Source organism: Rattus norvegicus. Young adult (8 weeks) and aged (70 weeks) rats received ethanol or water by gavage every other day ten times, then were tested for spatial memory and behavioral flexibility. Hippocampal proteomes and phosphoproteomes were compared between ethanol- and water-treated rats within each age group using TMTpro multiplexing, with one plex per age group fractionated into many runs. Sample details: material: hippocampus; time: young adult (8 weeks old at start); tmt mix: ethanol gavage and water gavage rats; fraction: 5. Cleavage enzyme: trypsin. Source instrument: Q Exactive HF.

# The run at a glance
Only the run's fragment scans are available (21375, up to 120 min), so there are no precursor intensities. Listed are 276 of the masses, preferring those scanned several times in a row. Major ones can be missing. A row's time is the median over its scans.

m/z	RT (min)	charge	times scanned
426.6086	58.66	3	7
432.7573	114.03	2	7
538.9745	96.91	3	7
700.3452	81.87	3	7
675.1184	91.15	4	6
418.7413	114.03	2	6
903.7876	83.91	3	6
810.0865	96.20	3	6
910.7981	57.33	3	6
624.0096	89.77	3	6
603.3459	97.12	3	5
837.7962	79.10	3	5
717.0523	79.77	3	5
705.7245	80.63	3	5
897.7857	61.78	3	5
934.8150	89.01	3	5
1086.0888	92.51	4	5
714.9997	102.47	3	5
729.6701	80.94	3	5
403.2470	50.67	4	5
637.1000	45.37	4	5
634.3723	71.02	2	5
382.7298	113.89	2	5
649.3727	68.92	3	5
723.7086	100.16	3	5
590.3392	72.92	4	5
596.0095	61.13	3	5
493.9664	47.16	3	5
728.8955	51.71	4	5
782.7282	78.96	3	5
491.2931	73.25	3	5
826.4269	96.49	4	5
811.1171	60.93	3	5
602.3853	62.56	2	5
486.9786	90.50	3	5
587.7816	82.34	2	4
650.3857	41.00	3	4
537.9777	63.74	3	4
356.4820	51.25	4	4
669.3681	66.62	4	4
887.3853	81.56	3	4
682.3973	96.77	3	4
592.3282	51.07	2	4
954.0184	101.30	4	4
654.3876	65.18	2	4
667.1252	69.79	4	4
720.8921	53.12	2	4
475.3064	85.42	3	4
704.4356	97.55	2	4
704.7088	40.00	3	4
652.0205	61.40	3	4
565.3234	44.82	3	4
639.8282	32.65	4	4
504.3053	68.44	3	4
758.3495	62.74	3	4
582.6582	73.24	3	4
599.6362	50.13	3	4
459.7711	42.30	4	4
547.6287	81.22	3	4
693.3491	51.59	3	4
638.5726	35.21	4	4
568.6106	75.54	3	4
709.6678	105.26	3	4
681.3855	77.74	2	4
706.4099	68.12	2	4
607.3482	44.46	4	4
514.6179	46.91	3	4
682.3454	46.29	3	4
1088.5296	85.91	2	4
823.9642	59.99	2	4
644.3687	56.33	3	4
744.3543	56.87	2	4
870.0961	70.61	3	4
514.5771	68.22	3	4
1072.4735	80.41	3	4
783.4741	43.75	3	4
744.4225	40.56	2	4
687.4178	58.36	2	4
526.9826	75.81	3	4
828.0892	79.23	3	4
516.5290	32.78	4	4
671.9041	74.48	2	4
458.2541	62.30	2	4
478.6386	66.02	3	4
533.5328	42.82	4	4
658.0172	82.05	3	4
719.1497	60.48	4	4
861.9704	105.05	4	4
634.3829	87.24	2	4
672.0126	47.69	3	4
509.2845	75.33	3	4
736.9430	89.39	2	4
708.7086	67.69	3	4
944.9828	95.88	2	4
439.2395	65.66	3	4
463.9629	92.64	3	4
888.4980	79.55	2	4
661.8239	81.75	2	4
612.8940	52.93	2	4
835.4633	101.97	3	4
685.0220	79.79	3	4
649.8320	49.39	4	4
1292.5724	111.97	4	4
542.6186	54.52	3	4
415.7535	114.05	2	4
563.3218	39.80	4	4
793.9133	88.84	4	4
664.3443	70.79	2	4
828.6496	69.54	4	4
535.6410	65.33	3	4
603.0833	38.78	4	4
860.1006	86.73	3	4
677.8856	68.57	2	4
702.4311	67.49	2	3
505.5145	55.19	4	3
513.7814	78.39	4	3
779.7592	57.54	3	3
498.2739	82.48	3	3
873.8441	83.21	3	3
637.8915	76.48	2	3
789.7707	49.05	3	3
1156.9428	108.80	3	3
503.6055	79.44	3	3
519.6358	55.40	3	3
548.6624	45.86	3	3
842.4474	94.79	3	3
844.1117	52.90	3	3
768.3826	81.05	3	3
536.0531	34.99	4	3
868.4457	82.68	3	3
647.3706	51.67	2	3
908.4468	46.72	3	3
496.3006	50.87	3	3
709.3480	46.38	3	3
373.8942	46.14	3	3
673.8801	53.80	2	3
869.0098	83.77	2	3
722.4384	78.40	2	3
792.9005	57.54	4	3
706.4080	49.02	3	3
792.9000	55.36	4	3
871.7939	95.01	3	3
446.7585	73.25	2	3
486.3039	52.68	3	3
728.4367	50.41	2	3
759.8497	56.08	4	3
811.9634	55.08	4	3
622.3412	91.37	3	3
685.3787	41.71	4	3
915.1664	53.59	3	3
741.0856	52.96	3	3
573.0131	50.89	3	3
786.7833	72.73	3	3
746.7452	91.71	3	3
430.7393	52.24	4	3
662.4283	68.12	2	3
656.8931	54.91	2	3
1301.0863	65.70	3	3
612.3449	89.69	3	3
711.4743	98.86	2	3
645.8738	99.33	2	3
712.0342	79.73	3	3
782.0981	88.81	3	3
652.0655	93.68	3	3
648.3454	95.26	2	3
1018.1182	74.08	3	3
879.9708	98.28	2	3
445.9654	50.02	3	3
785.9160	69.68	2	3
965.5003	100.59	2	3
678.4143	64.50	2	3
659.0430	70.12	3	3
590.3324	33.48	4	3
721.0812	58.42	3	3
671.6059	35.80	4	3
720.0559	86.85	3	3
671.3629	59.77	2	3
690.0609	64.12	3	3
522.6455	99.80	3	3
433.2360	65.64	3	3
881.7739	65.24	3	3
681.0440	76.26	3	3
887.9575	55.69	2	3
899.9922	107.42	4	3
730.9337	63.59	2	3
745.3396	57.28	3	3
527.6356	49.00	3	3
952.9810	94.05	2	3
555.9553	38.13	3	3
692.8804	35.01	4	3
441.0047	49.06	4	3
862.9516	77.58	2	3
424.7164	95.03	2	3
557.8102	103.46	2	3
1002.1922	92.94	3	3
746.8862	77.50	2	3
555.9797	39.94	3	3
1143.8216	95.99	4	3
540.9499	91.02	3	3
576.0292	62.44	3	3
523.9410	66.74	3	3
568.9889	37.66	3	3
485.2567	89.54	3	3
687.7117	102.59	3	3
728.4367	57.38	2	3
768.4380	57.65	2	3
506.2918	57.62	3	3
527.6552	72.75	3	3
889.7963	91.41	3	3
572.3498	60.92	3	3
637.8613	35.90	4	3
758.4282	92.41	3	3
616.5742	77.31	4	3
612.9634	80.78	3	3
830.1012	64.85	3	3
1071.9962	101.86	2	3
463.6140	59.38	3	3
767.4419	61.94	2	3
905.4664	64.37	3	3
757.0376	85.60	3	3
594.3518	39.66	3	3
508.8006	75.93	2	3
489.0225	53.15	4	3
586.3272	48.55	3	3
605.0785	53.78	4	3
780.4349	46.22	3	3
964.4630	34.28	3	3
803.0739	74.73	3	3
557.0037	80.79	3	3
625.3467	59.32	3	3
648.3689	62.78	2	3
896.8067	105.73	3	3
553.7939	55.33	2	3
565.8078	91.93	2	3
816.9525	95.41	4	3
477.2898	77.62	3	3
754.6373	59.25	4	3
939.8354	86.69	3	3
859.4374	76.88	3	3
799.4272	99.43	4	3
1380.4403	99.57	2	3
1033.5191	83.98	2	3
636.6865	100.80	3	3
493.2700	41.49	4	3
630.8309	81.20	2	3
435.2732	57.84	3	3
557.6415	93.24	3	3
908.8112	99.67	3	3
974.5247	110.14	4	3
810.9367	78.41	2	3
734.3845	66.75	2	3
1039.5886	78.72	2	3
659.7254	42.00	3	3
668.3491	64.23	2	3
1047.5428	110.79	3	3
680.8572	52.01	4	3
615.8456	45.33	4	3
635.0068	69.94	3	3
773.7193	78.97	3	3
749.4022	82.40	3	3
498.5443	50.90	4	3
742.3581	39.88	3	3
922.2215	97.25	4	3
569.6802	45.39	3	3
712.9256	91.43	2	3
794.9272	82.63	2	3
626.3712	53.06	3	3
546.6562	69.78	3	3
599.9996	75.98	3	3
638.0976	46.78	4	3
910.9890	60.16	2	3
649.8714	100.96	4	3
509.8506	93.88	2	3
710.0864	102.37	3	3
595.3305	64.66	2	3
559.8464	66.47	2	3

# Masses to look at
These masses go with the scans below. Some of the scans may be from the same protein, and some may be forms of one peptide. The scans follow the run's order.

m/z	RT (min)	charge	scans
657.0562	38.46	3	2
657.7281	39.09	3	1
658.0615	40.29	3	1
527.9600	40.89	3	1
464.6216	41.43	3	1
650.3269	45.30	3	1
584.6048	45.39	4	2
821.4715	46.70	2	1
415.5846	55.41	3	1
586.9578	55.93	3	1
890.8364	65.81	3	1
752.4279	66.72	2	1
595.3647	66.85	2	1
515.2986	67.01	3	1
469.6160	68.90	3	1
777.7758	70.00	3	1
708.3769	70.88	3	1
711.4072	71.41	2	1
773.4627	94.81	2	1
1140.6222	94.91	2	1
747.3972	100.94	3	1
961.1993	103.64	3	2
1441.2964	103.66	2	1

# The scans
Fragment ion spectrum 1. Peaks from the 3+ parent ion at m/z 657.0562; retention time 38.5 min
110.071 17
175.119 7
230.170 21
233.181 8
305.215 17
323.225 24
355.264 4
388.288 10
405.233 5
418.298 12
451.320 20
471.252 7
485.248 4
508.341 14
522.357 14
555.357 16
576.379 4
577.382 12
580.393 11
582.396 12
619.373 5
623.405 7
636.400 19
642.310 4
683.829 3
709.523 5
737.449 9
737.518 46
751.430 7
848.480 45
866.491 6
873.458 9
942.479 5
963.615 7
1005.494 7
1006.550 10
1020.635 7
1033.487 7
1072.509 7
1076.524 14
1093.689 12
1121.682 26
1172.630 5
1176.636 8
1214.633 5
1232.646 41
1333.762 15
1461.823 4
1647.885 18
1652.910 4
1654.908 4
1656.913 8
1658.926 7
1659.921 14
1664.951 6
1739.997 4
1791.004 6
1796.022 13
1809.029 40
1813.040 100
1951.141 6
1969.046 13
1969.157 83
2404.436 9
Proposed peptide: [TMTpro]-K[TMTpro]PEGTPN[Deamidated]QGK[TMTpro]
Conf.: very high, 99%
Source protein: Ribosome-binding protein 1 (Rrbp1, F1M853)
What each peak is: 305.215 tag ion, 451.320 y_1, 508.341 y_2, 619.373 y_3-NH3, 636.400 y_3, 709.523 a_1, 737.518 b_1, 751.430 y_4, 848.480 y_5, 963.615 b_3, 1006.550 y_7, 1020.635 b_4, 1093.689 a_5, 1121.682 b_5, 1214.633 y_9-H2O, 1232.646 y_9, 1333.762 b_7, 1461.823 b_8, 1969.157 precursor

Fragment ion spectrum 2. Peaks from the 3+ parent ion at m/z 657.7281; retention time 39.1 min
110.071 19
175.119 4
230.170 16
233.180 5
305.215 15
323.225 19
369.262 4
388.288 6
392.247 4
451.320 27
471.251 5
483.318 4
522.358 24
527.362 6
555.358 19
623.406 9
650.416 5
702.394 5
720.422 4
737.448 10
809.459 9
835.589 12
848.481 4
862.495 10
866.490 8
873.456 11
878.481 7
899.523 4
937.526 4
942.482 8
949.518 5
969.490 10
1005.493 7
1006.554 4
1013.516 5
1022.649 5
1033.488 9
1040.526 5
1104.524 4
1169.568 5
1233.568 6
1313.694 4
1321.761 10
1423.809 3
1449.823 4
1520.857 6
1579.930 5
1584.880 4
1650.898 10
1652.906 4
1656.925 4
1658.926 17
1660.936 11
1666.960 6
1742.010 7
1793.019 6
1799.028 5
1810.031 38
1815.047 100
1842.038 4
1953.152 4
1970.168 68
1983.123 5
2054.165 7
Proposed peptide: [TMTpro]-K[TMTpro]VEGSPN[Deamidated]QAK[TMTpro]
Conf.: very high, 98%
Source protein: Ribosome-binding protein 1 (Rrbp1, F1M853)
What each peak is: 305.215 tag ion, 369.262 b_1++, 451.320 y_1, 483.318 b_3++, 522.358 y_2, 650.416 y_3, 862.495 y_5, 1006.554 y_7, 1022.649 b_4, 1321.761 b_7, 1449.823 b_8, 1520.857 b_9

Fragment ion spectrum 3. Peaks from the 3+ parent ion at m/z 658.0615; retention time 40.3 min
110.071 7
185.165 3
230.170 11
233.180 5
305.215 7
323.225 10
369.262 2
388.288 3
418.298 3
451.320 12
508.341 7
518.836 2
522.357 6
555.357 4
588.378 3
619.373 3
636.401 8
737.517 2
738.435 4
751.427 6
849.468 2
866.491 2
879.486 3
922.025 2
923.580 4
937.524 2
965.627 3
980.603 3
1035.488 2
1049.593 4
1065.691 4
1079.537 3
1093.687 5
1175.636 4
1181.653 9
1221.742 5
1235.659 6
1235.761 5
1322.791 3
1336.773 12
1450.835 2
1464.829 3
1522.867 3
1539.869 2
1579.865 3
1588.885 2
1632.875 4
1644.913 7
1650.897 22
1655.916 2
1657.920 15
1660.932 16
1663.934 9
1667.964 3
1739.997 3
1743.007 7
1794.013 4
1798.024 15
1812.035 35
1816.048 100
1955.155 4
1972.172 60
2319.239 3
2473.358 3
Proposed peptide: [TMTpro]-K[TMTpro]GEGLQN[Deamidated]QGK[TMTpro]
Conf.: very high, 99%
Source protein: Ribosome-binding protein 1 (Rrbp1, F1M853)
What each peak is: 305.215 tag ion, 369.262 b_1++, 451.320 y_1, 508.341 y_2, 619.373 y_3-NH3, 636.401 y_3, 737.517 b_1, 751.427 y_4, 879.486 y_5, 923.580 b_3, 980.603 b_4, 1049.593 y_7, 1065.691 a_5, 1093.687 b_5, 1221.742 b_6, 1235.659 y_9, 1336.773 b_7, 1464.829 b_8, 1972.172 precursor

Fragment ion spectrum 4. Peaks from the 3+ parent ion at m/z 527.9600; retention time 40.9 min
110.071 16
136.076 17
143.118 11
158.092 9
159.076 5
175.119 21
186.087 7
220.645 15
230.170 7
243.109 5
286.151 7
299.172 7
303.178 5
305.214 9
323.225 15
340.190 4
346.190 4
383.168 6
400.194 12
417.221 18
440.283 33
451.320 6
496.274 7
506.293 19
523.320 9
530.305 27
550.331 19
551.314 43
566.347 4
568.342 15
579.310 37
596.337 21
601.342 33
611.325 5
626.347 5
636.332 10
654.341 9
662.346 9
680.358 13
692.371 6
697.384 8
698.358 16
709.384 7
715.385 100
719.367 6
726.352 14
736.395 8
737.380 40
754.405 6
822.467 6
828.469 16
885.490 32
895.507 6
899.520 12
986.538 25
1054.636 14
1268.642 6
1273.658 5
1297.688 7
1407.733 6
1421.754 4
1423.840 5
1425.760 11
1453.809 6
Proposed peptide: [TMTpro]-QYTGINAINQR
Conf.: very high, 99%
Source protein: a variant or close relative of Actin-related protein 3 (Actr3, Q4V7C7)
What each peak is: 136.076 imm Y, 158.092 y_1-NH3, 159.076 internal-TG, 175.119 y_1, 186.087 internal-NA, 243.109 internal-NQ, 286.151 y_2-NH3, 299.172 internal-INA, 303.178 y_2, 305.214 tag ion, 400.194 y_3-NH3, 417.221 y_3, 530.305 y_4, 568.342 a_2, 579.310 b_2-NH3, 596.337 b_2, 601.342 y_5, 680.358 b_3-NH3, 697.384 b_3, 698.358 y_6-NH3, 715.385 y_6, 736.395 b_4-H2O, 737.380 b_4-NH3, 754.405 b_4, 828.469 y_7, 885.490 y_8, 986.538 y_9

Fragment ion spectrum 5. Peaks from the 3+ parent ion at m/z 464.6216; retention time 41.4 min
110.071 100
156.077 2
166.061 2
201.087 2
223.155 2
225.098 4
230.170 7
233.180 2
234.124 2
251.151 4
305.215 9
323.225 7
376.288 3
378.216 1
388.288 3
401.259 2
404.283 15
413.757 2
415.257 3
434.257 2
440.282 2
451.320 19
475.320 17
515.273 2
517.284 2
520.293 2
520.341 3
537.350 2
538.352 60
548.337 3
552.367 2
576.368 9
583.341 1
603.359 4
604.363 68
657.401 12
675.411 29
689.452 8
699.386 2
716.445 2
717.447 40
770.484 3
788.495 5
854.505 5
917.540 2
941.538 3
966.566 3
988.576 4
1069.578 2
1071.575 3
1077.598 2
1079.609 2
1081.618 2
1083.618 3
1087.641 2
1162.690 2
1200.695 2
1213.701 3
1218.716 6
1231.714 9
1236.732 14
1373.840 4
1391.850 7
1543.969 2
Proposed peptide: [TMTpro]-VAELHSK[TMTpro]
Conf.: very high, 99%
Source protein: Ribosome-binding protein 1 (Rrbp1, F1M853)
What each peak is: 110.071 imm H, 201.087 internal-AE, 223.155 internal-LH-CO, 225.098 internal-HS, 251.151 internal-LH, 305.215 tag ion, 376.288 a_1, 404.283 b_1, 451.320 y_1, 475.320 b_2, 520.341 y_2-H2O, 538.352 y_2, 576.368 a_3, 604.363 b_3, 657.401 y_3-H2O, 675.411 y_3, 689.452 a_4, 717.447 b_4, 770.484 y_4-H2O, 788.495 y_4, 854.505 b_5, 917.540 y_5, 941.538 b_6, 988.576 y_6, 1391.850 precursor

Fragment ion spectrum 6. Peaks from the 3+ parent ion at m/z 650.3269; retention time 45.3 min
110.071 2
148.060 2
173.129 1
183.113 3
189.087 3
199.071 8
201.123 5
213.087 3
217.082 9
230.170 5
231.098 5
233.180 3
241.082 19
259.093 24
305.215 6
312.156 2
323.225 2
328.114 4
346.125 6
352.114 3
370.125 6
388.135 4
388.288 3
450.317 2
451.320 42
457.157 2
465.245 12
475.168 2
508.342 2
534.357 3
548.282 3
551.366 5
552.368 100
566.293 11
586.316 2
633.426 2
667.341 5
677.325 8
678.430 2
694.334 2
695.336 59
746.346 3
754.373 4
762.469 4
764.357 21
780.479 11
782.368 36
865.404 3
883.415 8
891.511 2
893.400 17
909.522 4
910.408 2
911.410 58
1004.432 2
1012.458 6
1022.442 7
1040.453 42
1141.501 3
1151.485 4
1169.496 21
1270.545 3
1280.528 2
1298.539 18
Proposed peptide: [TMTpro]-C[Carbamidomethyl]TESEEEEVTK[TMTpro]
Conf.: very high, 99%
Source protein: Ubiquitin carboxyl-terminal hydrolase (Usp14, Q5U2N2)
What each peak is: 173.129 internal-VT-CO, 183.113 internal-VT-H2O, 189.087 internal-ES-CO, 199.071 internal-ES-H2O, 201.123 internal-VT, 213.087 internal-TE-H2O, 217.082 internal-ES, 231.098 internal-TE, 241.082 internal-EE-H2O, 259.093 internal-EE, 305.215 tag ion, 328.114 internal-ESE-H2O, 346.125 internal-ESE, 370.125 internal-EEE-H2O, 388.135 internal-EEE, 451.320 y_1, 465.245 b_1, 475.168 internal-ESEE, 534.357 y_2-H2O, 548.282 b_2-H2O, 552.368 y_2, 566.293 b_2, 633.426 y_3-H2O, 667.341 a_3, 677.325 b_3-H2O, 695.336 b_3, 754.373 a_4, 762.469 y_4-H2O, 764.357 b_4-H2O, 780.479 y_4, 782.368 b_4, 883.415 a_5, 891.511 y_5-H2O, 893.400 b_5-H2O, 909.522 y_5, 911.410 b_5, 1012.458 a_6, 1022.442 b_6-H2O, 1040.453 b_6, 1141.501 a_7, 1151.485 b_7-H2O, 1169.496 b_7, 1270.545 a_8, 1280.528 b_8-H2O, 1298.539 b_8

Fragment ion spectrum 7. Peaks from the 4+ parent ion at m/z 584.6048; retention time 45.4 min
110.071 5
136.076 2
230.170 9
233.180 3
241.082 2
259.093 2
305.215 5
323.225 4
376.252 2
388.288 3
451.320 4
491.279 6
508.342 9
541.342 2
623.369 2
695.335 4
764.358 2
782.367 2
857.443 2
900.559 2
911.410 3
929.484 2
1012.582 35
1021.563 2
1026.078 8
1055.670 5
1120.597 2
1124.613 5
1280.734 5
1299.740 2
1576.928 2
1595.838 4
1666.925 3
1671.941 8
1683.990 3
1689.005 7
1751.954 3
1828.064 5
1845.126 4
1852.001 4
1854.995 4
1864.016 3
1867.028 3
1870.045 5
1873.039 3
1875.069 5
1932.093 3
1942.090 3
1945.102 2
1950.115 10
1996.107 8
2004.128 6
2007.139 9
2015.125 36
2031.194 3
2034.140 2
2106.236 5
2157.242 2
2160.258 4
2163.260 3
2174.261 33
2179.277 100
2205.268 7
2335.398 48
Proposed peptide: [TMTpro]-ADIK[TMTpro]EDK[TMTpro]DGK[TMTpro]
Conf.: high, 90%
Source protein: Myelin expression factor 2 (Myef2, A0A0G2K402)
What each peak is: 305.215 tag ion, 376.252 b_1, 451.320 y_1, 491.279 b_2, 508.342 y_2, 623.369 y_3, 1055.670 y_4, 1280.734 b_6, 1299.740 y_6, 1828.064 b_8, 1845.126 y_8, 2335.398 precursor

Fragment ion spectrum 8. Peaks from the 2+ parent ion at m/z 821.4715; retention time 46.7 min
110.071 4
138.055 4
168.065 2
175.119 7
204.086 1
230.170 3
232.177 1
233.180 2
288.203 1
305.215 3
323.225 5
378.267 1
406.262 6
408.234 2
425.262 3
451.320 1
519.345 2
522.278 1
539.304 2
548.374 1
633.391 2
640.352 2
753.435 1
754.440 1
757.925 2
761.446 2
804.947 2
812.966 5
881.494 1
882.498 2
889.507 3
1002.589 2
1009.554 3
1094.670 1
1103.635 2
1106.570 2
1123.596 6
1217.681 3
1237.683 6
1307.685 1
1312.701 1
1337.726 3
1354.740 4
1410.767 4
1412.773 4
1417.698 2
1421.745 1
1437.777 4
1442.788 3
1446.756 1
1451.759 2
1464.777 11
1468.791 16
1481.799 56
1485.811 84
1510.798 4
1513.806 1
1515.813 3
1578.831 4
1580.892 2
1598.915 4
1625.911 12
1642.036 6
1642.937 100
Proposed peptide: [TMTpro]-TLNQQLTNHIR
Conf.: very high, 99%
Source protein: Dynamin-2 (Dnm2, P39052)
What each peak is: 110.071 imm H, 175.119 y_1, 288.203 y_2, 305.215 tag ion, 378.267 a_1, 406.262 b_1, 408.234 y_3-NH3, 425.262 y_3, 519.345 b_2, 522.278 y_4-NH3, 539.304 y_4, 633.391 b_3, 640.352 y_5, 753.435 y_6, 761.446 b_4, 812.966 precursor-NH3++, 881.494 y_7, 889.507 b_5, 1002.589 b_6, 1009.554 y_8, 1103.635 b_7, 1106.570 y_9-NH3, 1123.596 y_9, 1217.681 b_8, 1354.740 b_9

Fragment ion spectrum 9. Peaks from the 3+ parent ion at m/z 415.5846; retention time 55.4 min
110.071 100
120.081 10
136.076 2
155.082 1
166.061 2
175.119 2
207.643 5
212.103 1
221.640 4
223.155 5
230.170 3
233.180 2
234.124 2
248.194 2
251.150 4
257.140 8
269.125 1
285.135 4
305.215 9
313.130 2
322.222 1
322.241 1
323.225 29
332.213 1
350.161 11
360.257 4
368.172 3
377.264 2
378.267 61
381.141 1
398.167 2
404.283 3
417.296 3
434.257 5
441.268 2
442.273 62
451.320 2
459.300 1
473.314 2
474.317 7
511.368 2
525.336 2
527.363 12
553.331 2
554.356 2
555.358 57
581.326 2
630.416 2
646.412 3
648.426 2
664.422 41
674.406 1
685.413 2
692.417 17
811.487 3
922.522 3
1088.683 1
Proposed peptide: none found

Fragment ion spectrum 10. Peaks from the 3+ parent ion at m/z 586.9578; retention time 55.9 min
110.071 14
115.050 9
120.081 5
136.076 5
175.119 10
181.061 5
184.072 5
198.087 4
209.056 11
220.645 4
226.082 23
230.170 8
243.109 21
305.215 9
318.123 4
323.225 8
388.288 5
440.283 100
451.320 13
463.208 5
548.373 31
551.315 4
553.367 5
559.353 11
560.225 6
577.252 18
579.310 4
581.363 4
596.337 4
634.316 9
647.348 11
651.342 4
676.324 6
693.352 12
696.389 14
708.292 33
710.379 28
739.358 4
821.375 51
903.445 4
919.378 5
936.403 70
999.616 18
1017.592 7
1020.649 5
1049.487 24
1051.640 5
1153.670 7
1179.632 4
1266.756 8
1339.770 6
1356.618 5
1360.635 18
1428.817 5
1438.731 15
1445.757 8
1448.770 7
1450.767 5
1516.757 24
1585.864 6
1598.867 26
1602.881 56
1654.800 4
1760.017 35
Proposed peptide: [TMTpro]-NQYIDLMNQC[Carbamidomethyl]R
Conf.: very high, 99%
Source protein: Fam91a1 protein (Fam91a1, B2RYP3)
What each peak is: 136.076 imm Y, 175.119 y_1, 305.215 tag ion, 318.123 y_2-NH3, 463.208 y_3, 560.225 y_4-NH3, 577.252 y_4, 693.352 b_3-NH3, 708.292 y_5, 710.379 b_3, 821.375 y_6, 919.378 y_7-NH3, 936.403 y_7, 1049.487 y_8

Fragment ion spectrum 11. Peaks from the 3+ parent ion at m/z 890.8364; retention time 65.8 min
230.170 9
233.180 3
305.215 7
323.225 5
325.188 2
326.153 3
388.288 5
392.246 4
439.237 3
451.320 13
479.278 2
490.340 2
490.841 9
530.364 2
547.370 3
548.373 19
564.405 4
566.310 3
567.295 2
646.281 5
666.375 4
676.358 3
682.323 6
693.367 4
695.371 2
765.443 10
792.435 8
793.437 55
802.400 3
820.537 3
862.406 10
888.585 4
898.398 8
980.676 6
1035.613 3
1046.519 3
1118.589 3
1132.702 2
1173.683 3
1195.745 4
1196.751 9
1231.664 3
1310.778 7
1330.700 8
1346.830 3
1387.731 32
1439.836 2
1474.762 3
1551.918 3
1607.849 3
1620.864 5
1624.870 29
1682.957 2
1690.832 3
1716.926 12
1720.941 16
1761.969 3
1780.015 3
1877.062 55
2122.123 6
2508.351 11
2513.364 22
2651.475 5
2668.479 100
Proposed peptide: [TMTpro]-SSSQVPPMLQDTDK[TMTpro]PK[TMTpro]
Conf.: very high, 99%
Source protein: Protein LYRIC (Mtdh, Q9Z1W6)
What each peak is: 305.215 tag ion, 325.188 internal-QVP, 326.153 internal-PPM, 392.246 b_1, 439.237 internal-PPML, 451.320 y_1, 479.278 b_2, 490.841 y_3++, 530.364 y_2-H2O, 548.373 y_2, 566.310 b_3, 567.295 internal-PPMLQ, 676.358 b_4-H2O, 682.323 internal-PPMLQD, 765.443 a_5, 793.437 b_5, 980.676 y_3, 1118.589 b_8, 1196.751 y_5, 1231.664 b_9, 1439.836 y_7, 1474.762 b_11, 1690.832 b_13

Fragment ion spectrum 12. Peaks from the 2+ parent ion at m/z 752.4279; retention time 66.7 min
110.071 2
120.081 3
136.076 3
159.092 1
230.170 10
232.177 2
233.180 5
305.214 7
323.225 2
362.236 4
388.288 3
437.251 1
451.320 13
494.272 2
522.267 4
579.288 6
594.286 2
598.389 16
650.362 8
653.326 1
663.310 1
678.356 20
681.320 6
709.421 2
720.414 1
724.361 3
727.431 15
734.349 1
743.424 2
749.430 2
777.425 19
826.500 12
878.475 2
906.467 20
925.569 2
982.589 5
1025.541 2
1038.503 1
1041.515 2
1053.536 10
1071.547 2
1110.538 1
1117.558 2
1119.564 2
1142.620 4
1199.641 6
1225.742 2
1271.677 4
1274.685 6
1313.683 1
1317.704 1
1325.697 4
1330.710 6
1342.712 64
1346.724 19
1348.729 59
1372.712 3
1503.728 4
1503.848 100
Proposed peptide: [TMTpro]-GC[Carbamidomethyl]GVVEFK[TMTpro]
Conf.: very high, 99%
Source protein: Myelin expression factor 2 (Myef2, A0A0G2K402)
What each peak is: 120.081 imm F, 305.214 tag ion, 362.236 b_1, 451.320 y_1, 494.272 a_2, 522.267 b_2, 579.288 b_3, 598.389 y_2, 650.362 a_4, 678.356 b_4, 709.421 y_3-H2O, 727.431 y_3, 743.424 precursor-H2O++, 749.430 a_5, 777.425 b_5, 826.500 y_4, 878.475 a_6, 906.467 b_6, 925.569 y_5, 982.589 y_6, 1025.541 a_7, 1053.536 b_7, 1142.620 y_7, 1503.848 precursor

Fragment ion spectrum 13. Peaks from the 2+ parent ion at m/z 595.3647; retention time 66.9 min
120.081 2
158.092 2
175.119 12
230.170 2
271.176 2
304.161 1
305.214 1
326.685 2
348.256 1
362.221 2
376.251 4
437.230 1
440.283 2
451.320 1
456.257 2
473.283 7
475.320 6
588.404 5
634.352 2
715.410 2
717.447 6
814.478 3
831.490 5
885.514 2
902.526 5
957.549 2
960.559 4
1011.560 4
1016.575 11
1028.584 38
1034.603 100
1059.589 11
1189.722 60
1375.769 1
Proposed peptide: [TMTpro]-AVLENALR
Conf.: very high, 99%
Source protein: Ubiquitin recognition factor in ER-associated degradation protein 1 (Ufd1, Q9ES53)
What each peak is: 158.092 y_1-NH3, 175.119 y_1, 271.176 y_2-NH3, 305.214 tag ion, 348.256 a_1, 376.251 b_1, 456.257 y_4-NH3, 473.283 y_4, 475.320 b_2, 588.404 b_3, 715.410 y_6, 717.447 b_4, 814.478 y_7, 831.490 b_5, 902.526 b_6, 1189.722 precursor

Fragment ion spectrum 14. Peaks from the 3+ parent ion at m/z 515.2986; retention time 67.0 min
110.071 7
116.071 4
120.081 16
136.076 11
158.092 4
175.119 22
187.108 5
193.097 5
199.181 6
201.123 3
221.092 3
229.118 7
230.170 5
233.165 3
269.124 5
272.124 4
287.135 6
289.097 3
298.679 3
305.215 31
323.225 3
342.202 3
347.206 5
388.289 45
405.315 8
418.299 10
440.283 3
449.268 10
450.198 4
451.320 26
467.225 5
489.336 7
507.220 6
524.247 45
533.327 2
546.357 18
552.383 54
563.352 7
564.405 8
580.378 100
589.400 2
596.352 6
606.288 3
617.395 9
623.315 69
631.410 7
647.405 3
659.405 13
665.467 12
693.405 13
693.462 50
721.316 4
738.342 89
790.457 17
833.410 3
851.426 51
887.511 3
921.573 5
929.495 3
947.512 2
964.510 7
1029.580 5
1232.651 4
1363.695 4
Proposed peptide: K[TMTpro]FIIDVGYER
Conf.: high, 85%
Could also be: [TMTpro]-KFIIDVGYER - very low, 15%
Source protein: a variant or close relative of Actin-related protein 3 (Actr3, Q4V7C7)
What each peak is under the best match: 120.081 imm F, 136.076 imm Y, 158.092 y_1-NH3, 175.119 y_1, 193.097 internal-GY-CO, 201.123 internal-ID-CO, 221.092 internal-GY, 229.118 internal-ID, 272.124 internal-DVG, 287.135 y_2-NH3, 305.215 tag ion, 342.202 internal-IID, 405.315 a_1, 450.198 y_3-NH3, 467.225 y_3, 507.220 y_4-NH3, 524.247 y_4, 552.383 a_2, 563.352 b_2-NH3, 580.378 b_2, 606.288 y_5-NH3, 623.315 y_5, 665.467 a_3, 693.462 b_3, 721.316 y_6-NH3, 738.342 y_6, 833.410 y_7-H2O, 851.426 y_7, 921.573 b_5, 964.510 y_8

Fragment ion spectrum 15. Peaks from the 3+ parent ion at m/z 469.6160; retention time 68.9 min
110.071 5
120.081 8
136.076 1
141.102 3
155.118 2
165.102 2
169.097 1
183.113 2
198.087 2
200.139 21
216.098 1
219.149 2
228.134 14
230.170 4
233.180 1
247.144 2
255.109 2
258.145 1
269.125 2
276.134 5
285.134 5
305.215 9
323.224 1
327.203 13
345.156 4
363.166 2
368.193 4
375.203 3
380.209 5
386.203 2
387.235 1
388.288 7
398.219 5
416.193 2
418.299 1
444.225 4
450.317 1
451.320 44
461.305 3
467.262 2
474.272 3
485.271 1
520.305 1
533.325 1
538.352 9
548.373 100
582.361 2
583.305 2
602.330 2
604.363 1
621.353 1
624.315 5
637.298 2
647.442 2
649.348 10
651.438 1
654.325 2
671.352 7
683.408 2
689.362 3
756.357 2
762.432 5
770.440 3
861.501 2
Proposed peptide: NIVFQSAVPK[TMTpro]
Conf.: very high, 99%
Source protein: Golgi associated, gamma adaptin ear containing, ARF binding protein 1 (Gga1, A0A8I6GLY6)
What each peak is: 120.081 imm F, 198.087 internal-QS-H2O, 200.139 a_2, 216.098 internal-QS, 219.149 internal-VF-CO, 228.134 b_2, 247.144 internal-VF, 258.145 internal-SAV, 276.134 internal-FQ, 305.215 tag ion, 327.203 b_3, 345.156 internal-FQS-H2O, 363.166 internal-FQS, 375.203 internal-VFQ, 386.203 internal-QSAV, 451.320 y_1, 474.272 b_4, 548.373 y_2, 602.330 b_5, 647.442 y_3, 671.352 b_6-H2O, 689.362 b_6

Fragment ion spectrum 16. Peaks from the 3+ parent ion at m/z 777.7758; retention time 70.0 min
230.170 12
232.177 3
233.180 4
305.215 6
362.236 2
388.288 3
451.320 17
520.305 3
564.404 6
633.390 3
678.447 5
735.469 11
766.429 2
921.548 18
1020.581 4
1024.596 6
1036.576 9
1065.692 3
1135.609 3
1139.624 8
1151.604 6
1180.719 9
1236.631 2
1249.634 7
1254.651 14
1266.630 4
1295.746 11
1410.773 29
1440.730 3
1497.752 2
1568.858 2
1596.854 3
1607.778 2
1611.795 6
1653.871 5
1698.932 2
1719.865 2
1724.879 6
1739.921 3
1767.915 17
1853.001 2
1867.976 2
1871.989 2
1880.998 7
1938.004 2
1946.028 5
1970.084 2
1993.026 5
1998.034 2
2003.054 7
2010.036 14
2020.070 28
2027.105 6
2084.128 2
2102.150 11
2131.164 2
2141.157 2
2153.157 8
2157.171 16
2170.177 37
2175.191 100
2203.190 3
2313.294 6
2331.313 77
Proposed peptide: [TMTpro]-GGTLK[TMTpro]DDDWGNIK[TMTpro]
Conf.: very high, 99%
Source protein: Ubiquitin carboxyl-terminal hydrolase (Usp14, Q5U2N2)
What each peak is: 305.215 tag ion, 362.236 b_1, 451.320 y_1, 520.305 b_3, 564.404 y_2, 633.390 b_4, 678.447 y_3, 735.469 y_4, 921.548 y_5, 1036.576 y_6, 1065.692 b_5, 1151.604 y_7, 1180.719 b_6, 1266.630 y_8, 1295.746 b_7, 1410.773 b_8, 1568.858 a_9, 1596.854 b_9, 1653.871 b_10, 1698.932 y_9, 1739.921 a_11, 1767.915 b_11, 1853.001 a_12, 1880.998 b_12, 1970.084 y_12, 2331.313 precursor

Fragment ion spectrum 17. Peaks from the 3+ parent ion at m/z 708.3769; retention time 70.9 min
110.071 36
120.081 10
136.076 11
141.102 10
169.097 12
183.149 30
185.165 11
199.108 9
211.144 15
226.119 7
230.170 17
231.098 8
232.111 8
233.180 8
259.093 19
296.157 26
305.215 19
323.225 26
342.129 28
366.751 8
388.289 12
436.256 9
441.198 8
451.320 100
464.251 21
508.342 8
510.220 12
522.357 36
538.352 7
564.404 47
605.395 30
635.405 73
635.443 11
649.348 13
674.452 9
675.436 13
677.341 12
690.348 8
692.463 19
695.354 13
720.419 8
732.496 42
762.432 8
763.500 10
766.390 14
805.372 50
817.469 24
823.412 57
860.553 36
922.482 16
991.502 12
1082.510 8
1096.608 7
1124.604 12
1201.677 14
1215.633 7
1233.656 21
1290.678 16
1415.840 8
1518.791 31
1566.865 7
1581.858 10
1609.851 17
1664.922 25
Proposed peptide: EEVTPPTPAPEDPAQLK[TMTpro]
Conf.: very high, 98%
Source protein: Protein LYRIC (Mtdh, Q9Z1W6)
What each peak is: 231.098 a_2, 259.093 b_2, 305.215 tag ion, 342.129 internal-PED, 441.198 b_4-H2O, 451.320 y_1, 464.251 internal-PPTPA, 510.220 internal-PAPED, 564.404 y_2, 674.452 y_3-H2O, 675.436 y_3-NH3, 692.463 y_3, 763.500 y_4, 860.553 y_5, 1201.677 y_8, 1664.922 y_13

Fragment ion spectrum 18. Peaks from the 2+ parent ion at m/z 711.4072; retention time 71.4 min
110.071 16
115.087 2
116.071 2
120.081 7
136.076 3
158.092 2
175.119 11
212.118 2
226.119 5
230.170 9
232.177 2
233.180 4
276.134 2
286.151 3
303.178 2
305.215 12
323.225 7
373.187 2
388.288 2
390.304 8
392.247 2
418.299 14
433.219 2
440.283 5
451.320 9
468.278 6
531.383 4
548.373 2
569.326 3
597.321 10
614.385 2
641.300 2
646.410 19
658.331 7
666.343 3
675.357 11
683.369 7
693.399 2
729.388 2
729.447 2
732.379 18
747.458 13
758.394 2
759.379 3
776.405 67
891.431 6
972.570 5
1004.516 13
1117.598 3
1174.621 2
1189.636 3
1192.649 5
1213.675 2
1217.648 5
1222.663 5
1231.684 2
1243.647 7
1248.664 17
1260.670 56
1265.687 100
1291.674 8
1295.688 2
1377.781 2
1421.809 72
Proposed peptide: [TMTpro]-IIDTPQFQR
Conf.: very high, 99%
Source protein: Deoxynucleoside triphosphate triphosphohydrolase SAMHD1 (Samhd1, D3Z898)
What each peak is: 120.081 imm F, 158.092 y_1-NH3, 175.119 y_1, 286.151 y_2-NH3, 303.178 y_2, 305.215 tag ion, 373.187 internal-PQF, 390.304 a_1, 418.299 b_1, 433.219 y_3-NH3, 531.383 b_2, 646.410 b_3, 658.331 y_5-NH3, 675.357 y_5, 729.447 b_4-H2O, 747.458 b_4, 758.394 y_6-H2O, 759.379 y_6-NH3, 776.405 y_6, 891.431 y_7, 972.570 b_6, 1004.516 y_8, 1421.809 precursor

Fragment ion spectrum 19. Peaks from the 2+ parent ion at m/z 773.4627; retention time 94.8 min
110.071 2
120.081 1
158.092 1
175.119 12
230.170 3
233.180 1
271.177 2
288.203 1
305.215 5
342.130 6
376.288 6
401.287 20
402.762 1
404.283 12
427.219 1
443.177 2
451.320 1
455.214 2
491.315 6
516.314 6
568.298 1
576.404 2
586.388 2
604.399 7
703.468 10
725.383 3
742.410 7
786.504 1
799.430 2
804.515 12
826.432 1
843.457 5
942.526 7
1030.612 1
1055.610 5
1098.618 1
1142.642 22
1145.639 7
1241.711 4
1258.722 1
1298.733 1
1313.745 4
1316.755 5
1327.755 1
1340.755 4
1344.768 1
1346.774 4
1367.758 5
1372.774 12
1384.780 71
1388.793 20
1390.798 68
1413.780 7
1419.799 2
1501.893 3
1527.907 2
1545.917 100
Proposed peptide: [TMTpro]-VSIVTPEDILR
Conf.: very high, 99%
Source protein: Ubiquitin carboxyl-terminal hydrolase (Usp14, Q5U2N2)
What each peak is: 158.092 y_1-NH3, 175.119 y_1, 271.177 y_2-NH3, 288.203 y_2, 305.215 tag ion, 342.130 internal-PED, 376.288 a_1, 401.287 y_3, 404.283 b_1, 427.219 internal-VTPE, 443.177 internal-TPED, 455.214 internal-PEDI, 491.315 b_2, 516.314 y_4, 568.298 internal-PEDIL, 576.404 a_3, 586.388 b_3-H2O, 604.399 b_3, 703.468 b_4, 725.383 y_6-NH3, 742.410 y_6, 786.504 b_5-H2O, 804.515 b_5, 826.432 y_7-NH3, 843.457 y_7, 942.526 y_8, 1030.612 b_7, 1055.610 y_9, 1142.642 y_10, 1145.639 b_8, 1258.722 b_9, 1545.917 precursor

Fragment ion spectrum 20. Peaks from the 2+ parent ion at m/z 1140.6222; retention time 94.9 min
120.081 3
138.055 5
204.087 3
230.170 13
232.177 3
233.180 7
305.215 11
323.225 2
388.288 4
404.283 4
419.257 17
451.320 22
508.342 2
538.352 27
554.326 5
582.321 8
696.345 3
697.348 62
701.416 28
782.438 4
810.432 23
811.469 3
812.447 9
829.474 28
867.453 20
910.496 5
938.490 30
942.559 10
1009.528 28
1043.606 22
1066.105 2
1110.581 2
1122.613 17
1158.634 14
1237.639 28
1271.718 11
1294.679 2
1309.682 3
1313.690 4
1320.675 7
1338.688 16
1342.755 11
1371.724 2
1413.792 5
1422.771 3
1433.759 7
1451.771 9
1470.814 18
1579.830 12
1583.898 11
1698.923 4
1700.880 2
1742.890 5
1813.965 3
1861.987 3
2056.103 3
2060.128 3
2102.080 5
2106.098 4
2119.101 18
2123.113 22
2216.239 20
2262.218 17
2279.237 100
Proposed peptide: [TMTpro]-NYDIGAALDTIQYSK[TMTpro]
Conf.: very high, 99%
Source protein: Sequestosome-1 (Sqstm1, O08623)
What each peak is: 305.215 tag ion, 419.257 b_1, 451.320 y_1, 538.352 y_2, 554.326 a_2, 582.321 b_2, 697.348 b_3, 701.416 y_3, 782.438 a_4, 810.432 b_4, 811.469 y_4-H2O, 812.447 y_4-NH3, 829.474 y_4, 867.453 b_5, 910.496 a_6, 938.490 b_6, 942.559 y_5, 1009.528 b_7, 1043.606 y_6, 1122.613 b_8, 1158.634 y_7, 1237.639 b_9, 1271.718 y_8, 1320.675 b_10-H2O, 1338.688 b_10, 1342.755 y_9, 1413.792 y_10, 1433.759 b_11-H2O, 1451.771 b_11, 1470.814 y_11, 1579.830 b_12, 1583.898 y_12, 1698.923 y_13, 1742.890 b_13, 1861.987 y_14

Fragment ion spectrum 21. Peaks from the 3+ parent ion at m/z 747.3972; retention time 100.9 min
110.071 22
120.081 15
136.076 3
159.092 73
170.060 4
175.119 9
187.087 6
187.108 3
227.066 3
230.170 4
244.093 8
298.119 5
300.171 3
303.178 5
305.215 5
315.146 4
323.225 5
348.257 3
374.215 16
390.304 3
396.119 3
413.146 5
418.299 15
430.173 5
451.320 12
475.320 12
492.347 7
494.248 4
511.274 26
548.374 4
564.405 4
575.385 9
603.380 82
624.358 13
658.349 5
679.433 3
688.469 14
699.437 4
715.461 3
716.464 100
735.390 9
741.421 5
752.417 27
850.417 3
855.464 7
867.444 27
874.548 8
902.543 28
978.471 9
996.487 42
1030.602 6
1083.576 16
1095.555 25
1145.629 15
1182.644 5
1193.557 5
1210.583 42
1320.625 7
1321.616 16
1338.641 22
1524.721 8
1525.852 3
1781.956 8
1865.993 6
Proposed peptide: [TMTpro]-LGQLWQDVEDQLHAQR
Conf.: very high, 99%
Source protein: Multimerin 2 (Mmrn2, A0A8I6GHU7)
What each peak is: 110.071 imm H, 159.092 imm W, 175.119 y_1, 244.093 internal-QD, 300.171 internal-LW, 303.178 y_2, 305.215 tag ion, 315.146 internal-WQ, 374.215 y_3, 390.304 a_1, 418.299 b_1, 430.173 internal-WQD, 475.320 b_2, 494.248 y_4-NH3, 511.274 y_4, 575.385 a_3, 603.380 b_3, 624.358 y_5, 688.469 a_4, 699.437 b_4-NH3, 716.464 b_4, 735.390 y_6-NH3, 752.417 y_6, 850.417 y_7-NH3, 867.444 y_7, 874.548 a_5, 902.543 b_5, 978.471 y_8-H2O, 996.487 y_8, 1030.602 b_6, 1095.555 y_9, 1145.629 b_7, 1193.557 y_10-NH3, 1210.583 y_10, 1320.625 y_11-H2O, 1321.616 y_11-NH3, 1338.641 y_11, 1524.721 y_12

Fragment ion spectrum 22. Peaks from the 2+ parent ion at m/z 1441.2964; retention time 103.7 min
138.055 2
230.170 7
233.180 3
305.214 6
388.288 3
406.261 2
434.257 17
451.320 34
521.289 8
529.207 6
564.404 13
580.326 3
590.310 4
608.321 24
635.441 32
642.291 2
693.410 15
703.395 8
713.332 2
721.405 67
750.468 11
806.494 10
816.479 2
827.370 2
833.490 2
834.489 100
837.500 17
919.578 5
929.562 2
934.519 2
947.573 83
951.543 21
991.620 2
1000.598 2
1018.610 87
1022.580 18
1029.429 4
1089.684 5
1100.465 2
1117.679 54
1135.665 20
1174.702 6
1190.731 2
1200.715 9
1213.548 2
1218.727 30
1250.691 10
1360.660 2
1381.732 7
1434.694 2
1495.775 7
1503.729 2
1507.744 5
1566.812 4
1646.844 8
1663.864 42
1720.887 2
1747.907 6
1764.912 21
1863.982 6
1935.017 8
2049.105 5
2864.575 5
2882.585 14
Proposed peptide: [TMTpro]-ESSLILAVTPANMDLANSDALK[TMTpro]
Conf.: very high, 99%
Source protein: Dynamin-2 (Dnm2, P39052)
What each peak is: 305.214 tag ion, 406.261 a_1, 434.257 b_1, 451.320 y_1, 521.289 b_2, 529.207 internal-PANMD, 564.404 y_2, 580.326 a_3, 590.310 b_3-H2O, 608.321 b_3, 635.441 y_3, 642.291 internal-PANMDL, 693.410 a_4, 703.395 b_4-H2O, 721.405 b_4, 750.468 y_4, 806.494 a_5, 816.479 b_5-H2O, 834.489 b_5, 837.500 y_5, 919.578 a_6, 929.562 b_6-H2O, 934.519 y_6-NH3, 947.573 b_6, 951.543 y_6, 1000.598 b_7-H2O, 1018.610 b_7, 1022.580 y_7, 1089.684 a_8, 1117.679 b_8, 1135.665 y_8, 1190.731 a_9, 1200.715 b_9-H2O, 1218.727 b_9, 1250.691 y_9, 1381.732 y_10, 1495.775 y_11, 1566.812 y_12, 1646.844 y_13-NH3, 1663.864 y_13, 1764.912 y_14, 1863.982 y_15, 1935.017 y_16

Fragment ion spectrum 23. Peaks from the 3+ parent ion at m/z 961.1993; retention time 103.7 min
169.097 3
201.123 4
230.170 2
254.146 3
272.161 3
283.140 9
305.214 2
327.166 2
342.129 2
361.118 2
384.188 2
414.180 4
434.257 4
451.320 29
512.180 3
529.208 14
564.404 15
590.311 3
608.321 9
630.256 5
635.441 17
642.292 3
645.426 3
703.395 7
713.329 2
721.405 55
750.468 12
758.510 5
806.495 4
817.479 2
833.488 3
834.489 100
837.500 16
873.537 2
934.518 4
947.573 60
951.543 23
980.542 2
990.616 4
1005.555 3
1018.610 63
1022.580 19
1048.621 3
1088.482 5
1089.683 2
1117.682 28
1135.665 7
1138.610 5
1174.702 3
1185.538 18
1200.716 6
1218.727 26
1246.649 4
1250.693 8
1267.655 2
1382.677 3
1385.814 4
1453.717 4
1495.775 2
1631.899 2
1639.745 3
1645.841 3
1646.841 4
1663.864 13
The same neutral mass as scan 22, in a different charge state and at about the same time. Recurring here: that scan's y_4, y_5, y_6, y_7, y_8, y_9, y_11 and y_13.
Proposed peptide: [TMTpro]-ESSLILAVTPANMDLANSDALK[TMTpro]
Conf.: very high, 99%
Source protein: Dynamin-2 (Dnm2, P39052)
What each peak is: 169.097 internal-PA, 201.123 internal-SL, 272.161 internal-AVT, 283.140 internal-PAN, 305.214 tag ion, 361.118 internal-NMD, 384.188 internal-TPAN, 414.180 internal-PANM, 434.257 b_1, 451.320 y_1, 529.208 internal-PANMD, 564.404 y_2, 590.311 b_3-H2O, 608.321 b_3, 635.441 y_3, 642.292 internal-PANMDL, 703.395 b_4-H2O, 721.405 b_4, 750.468 y_4, 806.495 a_5, 834.489 b_5, 837.500 y_5, 934.518 y_6-NH3, 947.573 b_6, 951.543 y_6, 990.616 a_7, 1005.555 y_7-NH3, 1018.610 b_7, 1022.580 y_7, 1089.683 a_8, 1117.682 b_8, 1135.665 y_8, 1200.716 b_9-H2O, 1218.727 b_9, 1250.693 y_9, 1495.775 y_11, 1631.899 b_13, 1645.841 y_13-H2O, 1646.841 y_13-NH3, 1663.864 y_13
Likely also present: [TMTpro]-LGLGIDEDEVTAEEPSAAVPDEIPPLEGDEDASR/4 at m/z 960.72, with 645.426 b_4, 758.510 b_5, 873.537 b_6, 1088.482 y_10, 1185.538 y_11, 1246.649 b_9, 1639.745 y_15

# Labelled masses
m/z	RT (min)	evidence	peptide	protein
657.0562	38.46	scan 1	[TMTpro]-K[TMTpro]PEGTPN[Deamidated]QGK[TMTpro]	Rrbp1
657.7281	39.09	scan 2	[TMTpro]-K[TMTpro]VEGSPN[Deamidated]QAK[TMTpro]	Rrbp1
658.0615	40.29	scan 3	[TMTpro]-K[TMTpro]GEGLQN[Deamidated]QGK[TMTpro]	Rrbp1
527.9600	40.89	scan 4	[TMTpro]-QYTGINAINQR	a variant or close relative of Actr3
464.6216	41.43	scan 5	[TMTpro]-VAELHSK[TMTpro]	Rrbp1
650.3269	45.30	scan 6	[TMTpro]-C[Carbamidomethyl]TESEEEEVTK[TMTpro]	Usp14
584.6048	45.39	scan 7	[TMTpro]-ADIK[TMTpro]EDK[TMTpro]DGK[TMTpro]	Myef2
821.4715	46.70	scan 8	[TMTpro]-TLNQQLTNHIR	Dnm2
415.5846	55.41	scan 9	unlabelled	-
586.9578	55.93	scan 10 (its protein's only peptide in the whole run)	[TMTpro]-NQYIDLMNQC[Carbamidomethyl]R	Fam91a1 (rests on one peptide)
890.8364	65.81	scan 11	[TMTpro]-SSSQVPPMLQDTDK[TMTpro]PK[TMTpro]	Mtdh
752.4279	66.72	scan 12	[TMTpro]-GC[Carbamidomethyl]GVVEFK[TMTpro]	Myef2
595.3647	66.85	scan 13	[TMTpro]-AVLENALR	Ufd1
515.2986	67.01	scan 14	K[TMTpro]FIIDVGYER (site uncertain)	a variant or close relative of Actr3
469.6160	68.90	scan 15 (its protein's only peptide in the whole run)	NIVFQSAVPK[TMTpro]	Gga1 (rests on one peptide)
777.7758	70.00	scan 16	[TMTpro]-GGTLK[TMTpro]DDDWGNIK[TMTpro]	Usp14
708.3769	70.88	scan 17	EEVTPPTPAPEDPAQLK[TMTpro]	Mtdh
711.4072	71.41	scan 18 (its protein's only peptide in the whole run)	[TMTpro]-IIDTPQFQR	Samhd1 (rests on one peptide)
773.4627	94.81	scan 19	[TMTpro]-VSIVTPEDILR	Usp14
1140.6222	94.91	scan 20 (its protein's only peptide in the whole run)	[TMTpro]-NYDIGAALDTIQYSK[TMTpro]	Sqstm1 (rests on one peptide)
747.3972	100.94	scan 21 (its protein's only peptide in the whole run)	[TMTpro]-LGQLWQDVEDQLHAQR	Mmrn2 (rests on one peptide)
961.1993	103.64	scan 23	[TMTpro]-ESSLILAVTPANMDLANSDALK[TMTpro]	Dnm2
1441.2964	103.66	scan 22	[TMTpro]-ESSLILAVTPANMDLANSDALK[TMTpro]	Dnm2

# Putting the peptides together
- Scans 1, 2, 3 and 5: 4 peptides of Ribosome-binding protein 1 (Rrbp1, F1M853). These scans cover residues 391-400, 421-430, 631-640 and 965-971 of its 1453 residues.
- Scans 4 and 14: 2 peptides of Actin-related protein 3 (Actr3, Q4V7C7) or of its close relatives.
- Scans 6, 16 and 19: 3 peptides of Ubiquitin carboxyl-terminal hydrolase (Usp14, Q5U2N2). These scans cover residues 50-62, 257-267 and 454-464 of its 493 residues.
- Scans 7 and 12: 2 peptides of Myelin expression factor 2 (Myef2, A0A0G2K402). These scans cover residues 133-140 and 253-262 of its 591 residues.
- Scans 8, 22 and 23: 2 peptides of Dynamin-2 (Dnm2, P39052). These scans cover residues 167-188 and 280-290 of its 870 residues.
- Scans 11 and 17: 2 peptides of Protein LYRIC (Mtdh, Q9Z1W6). These scans cover residues 90-106 and 531-546 of its 581 residues.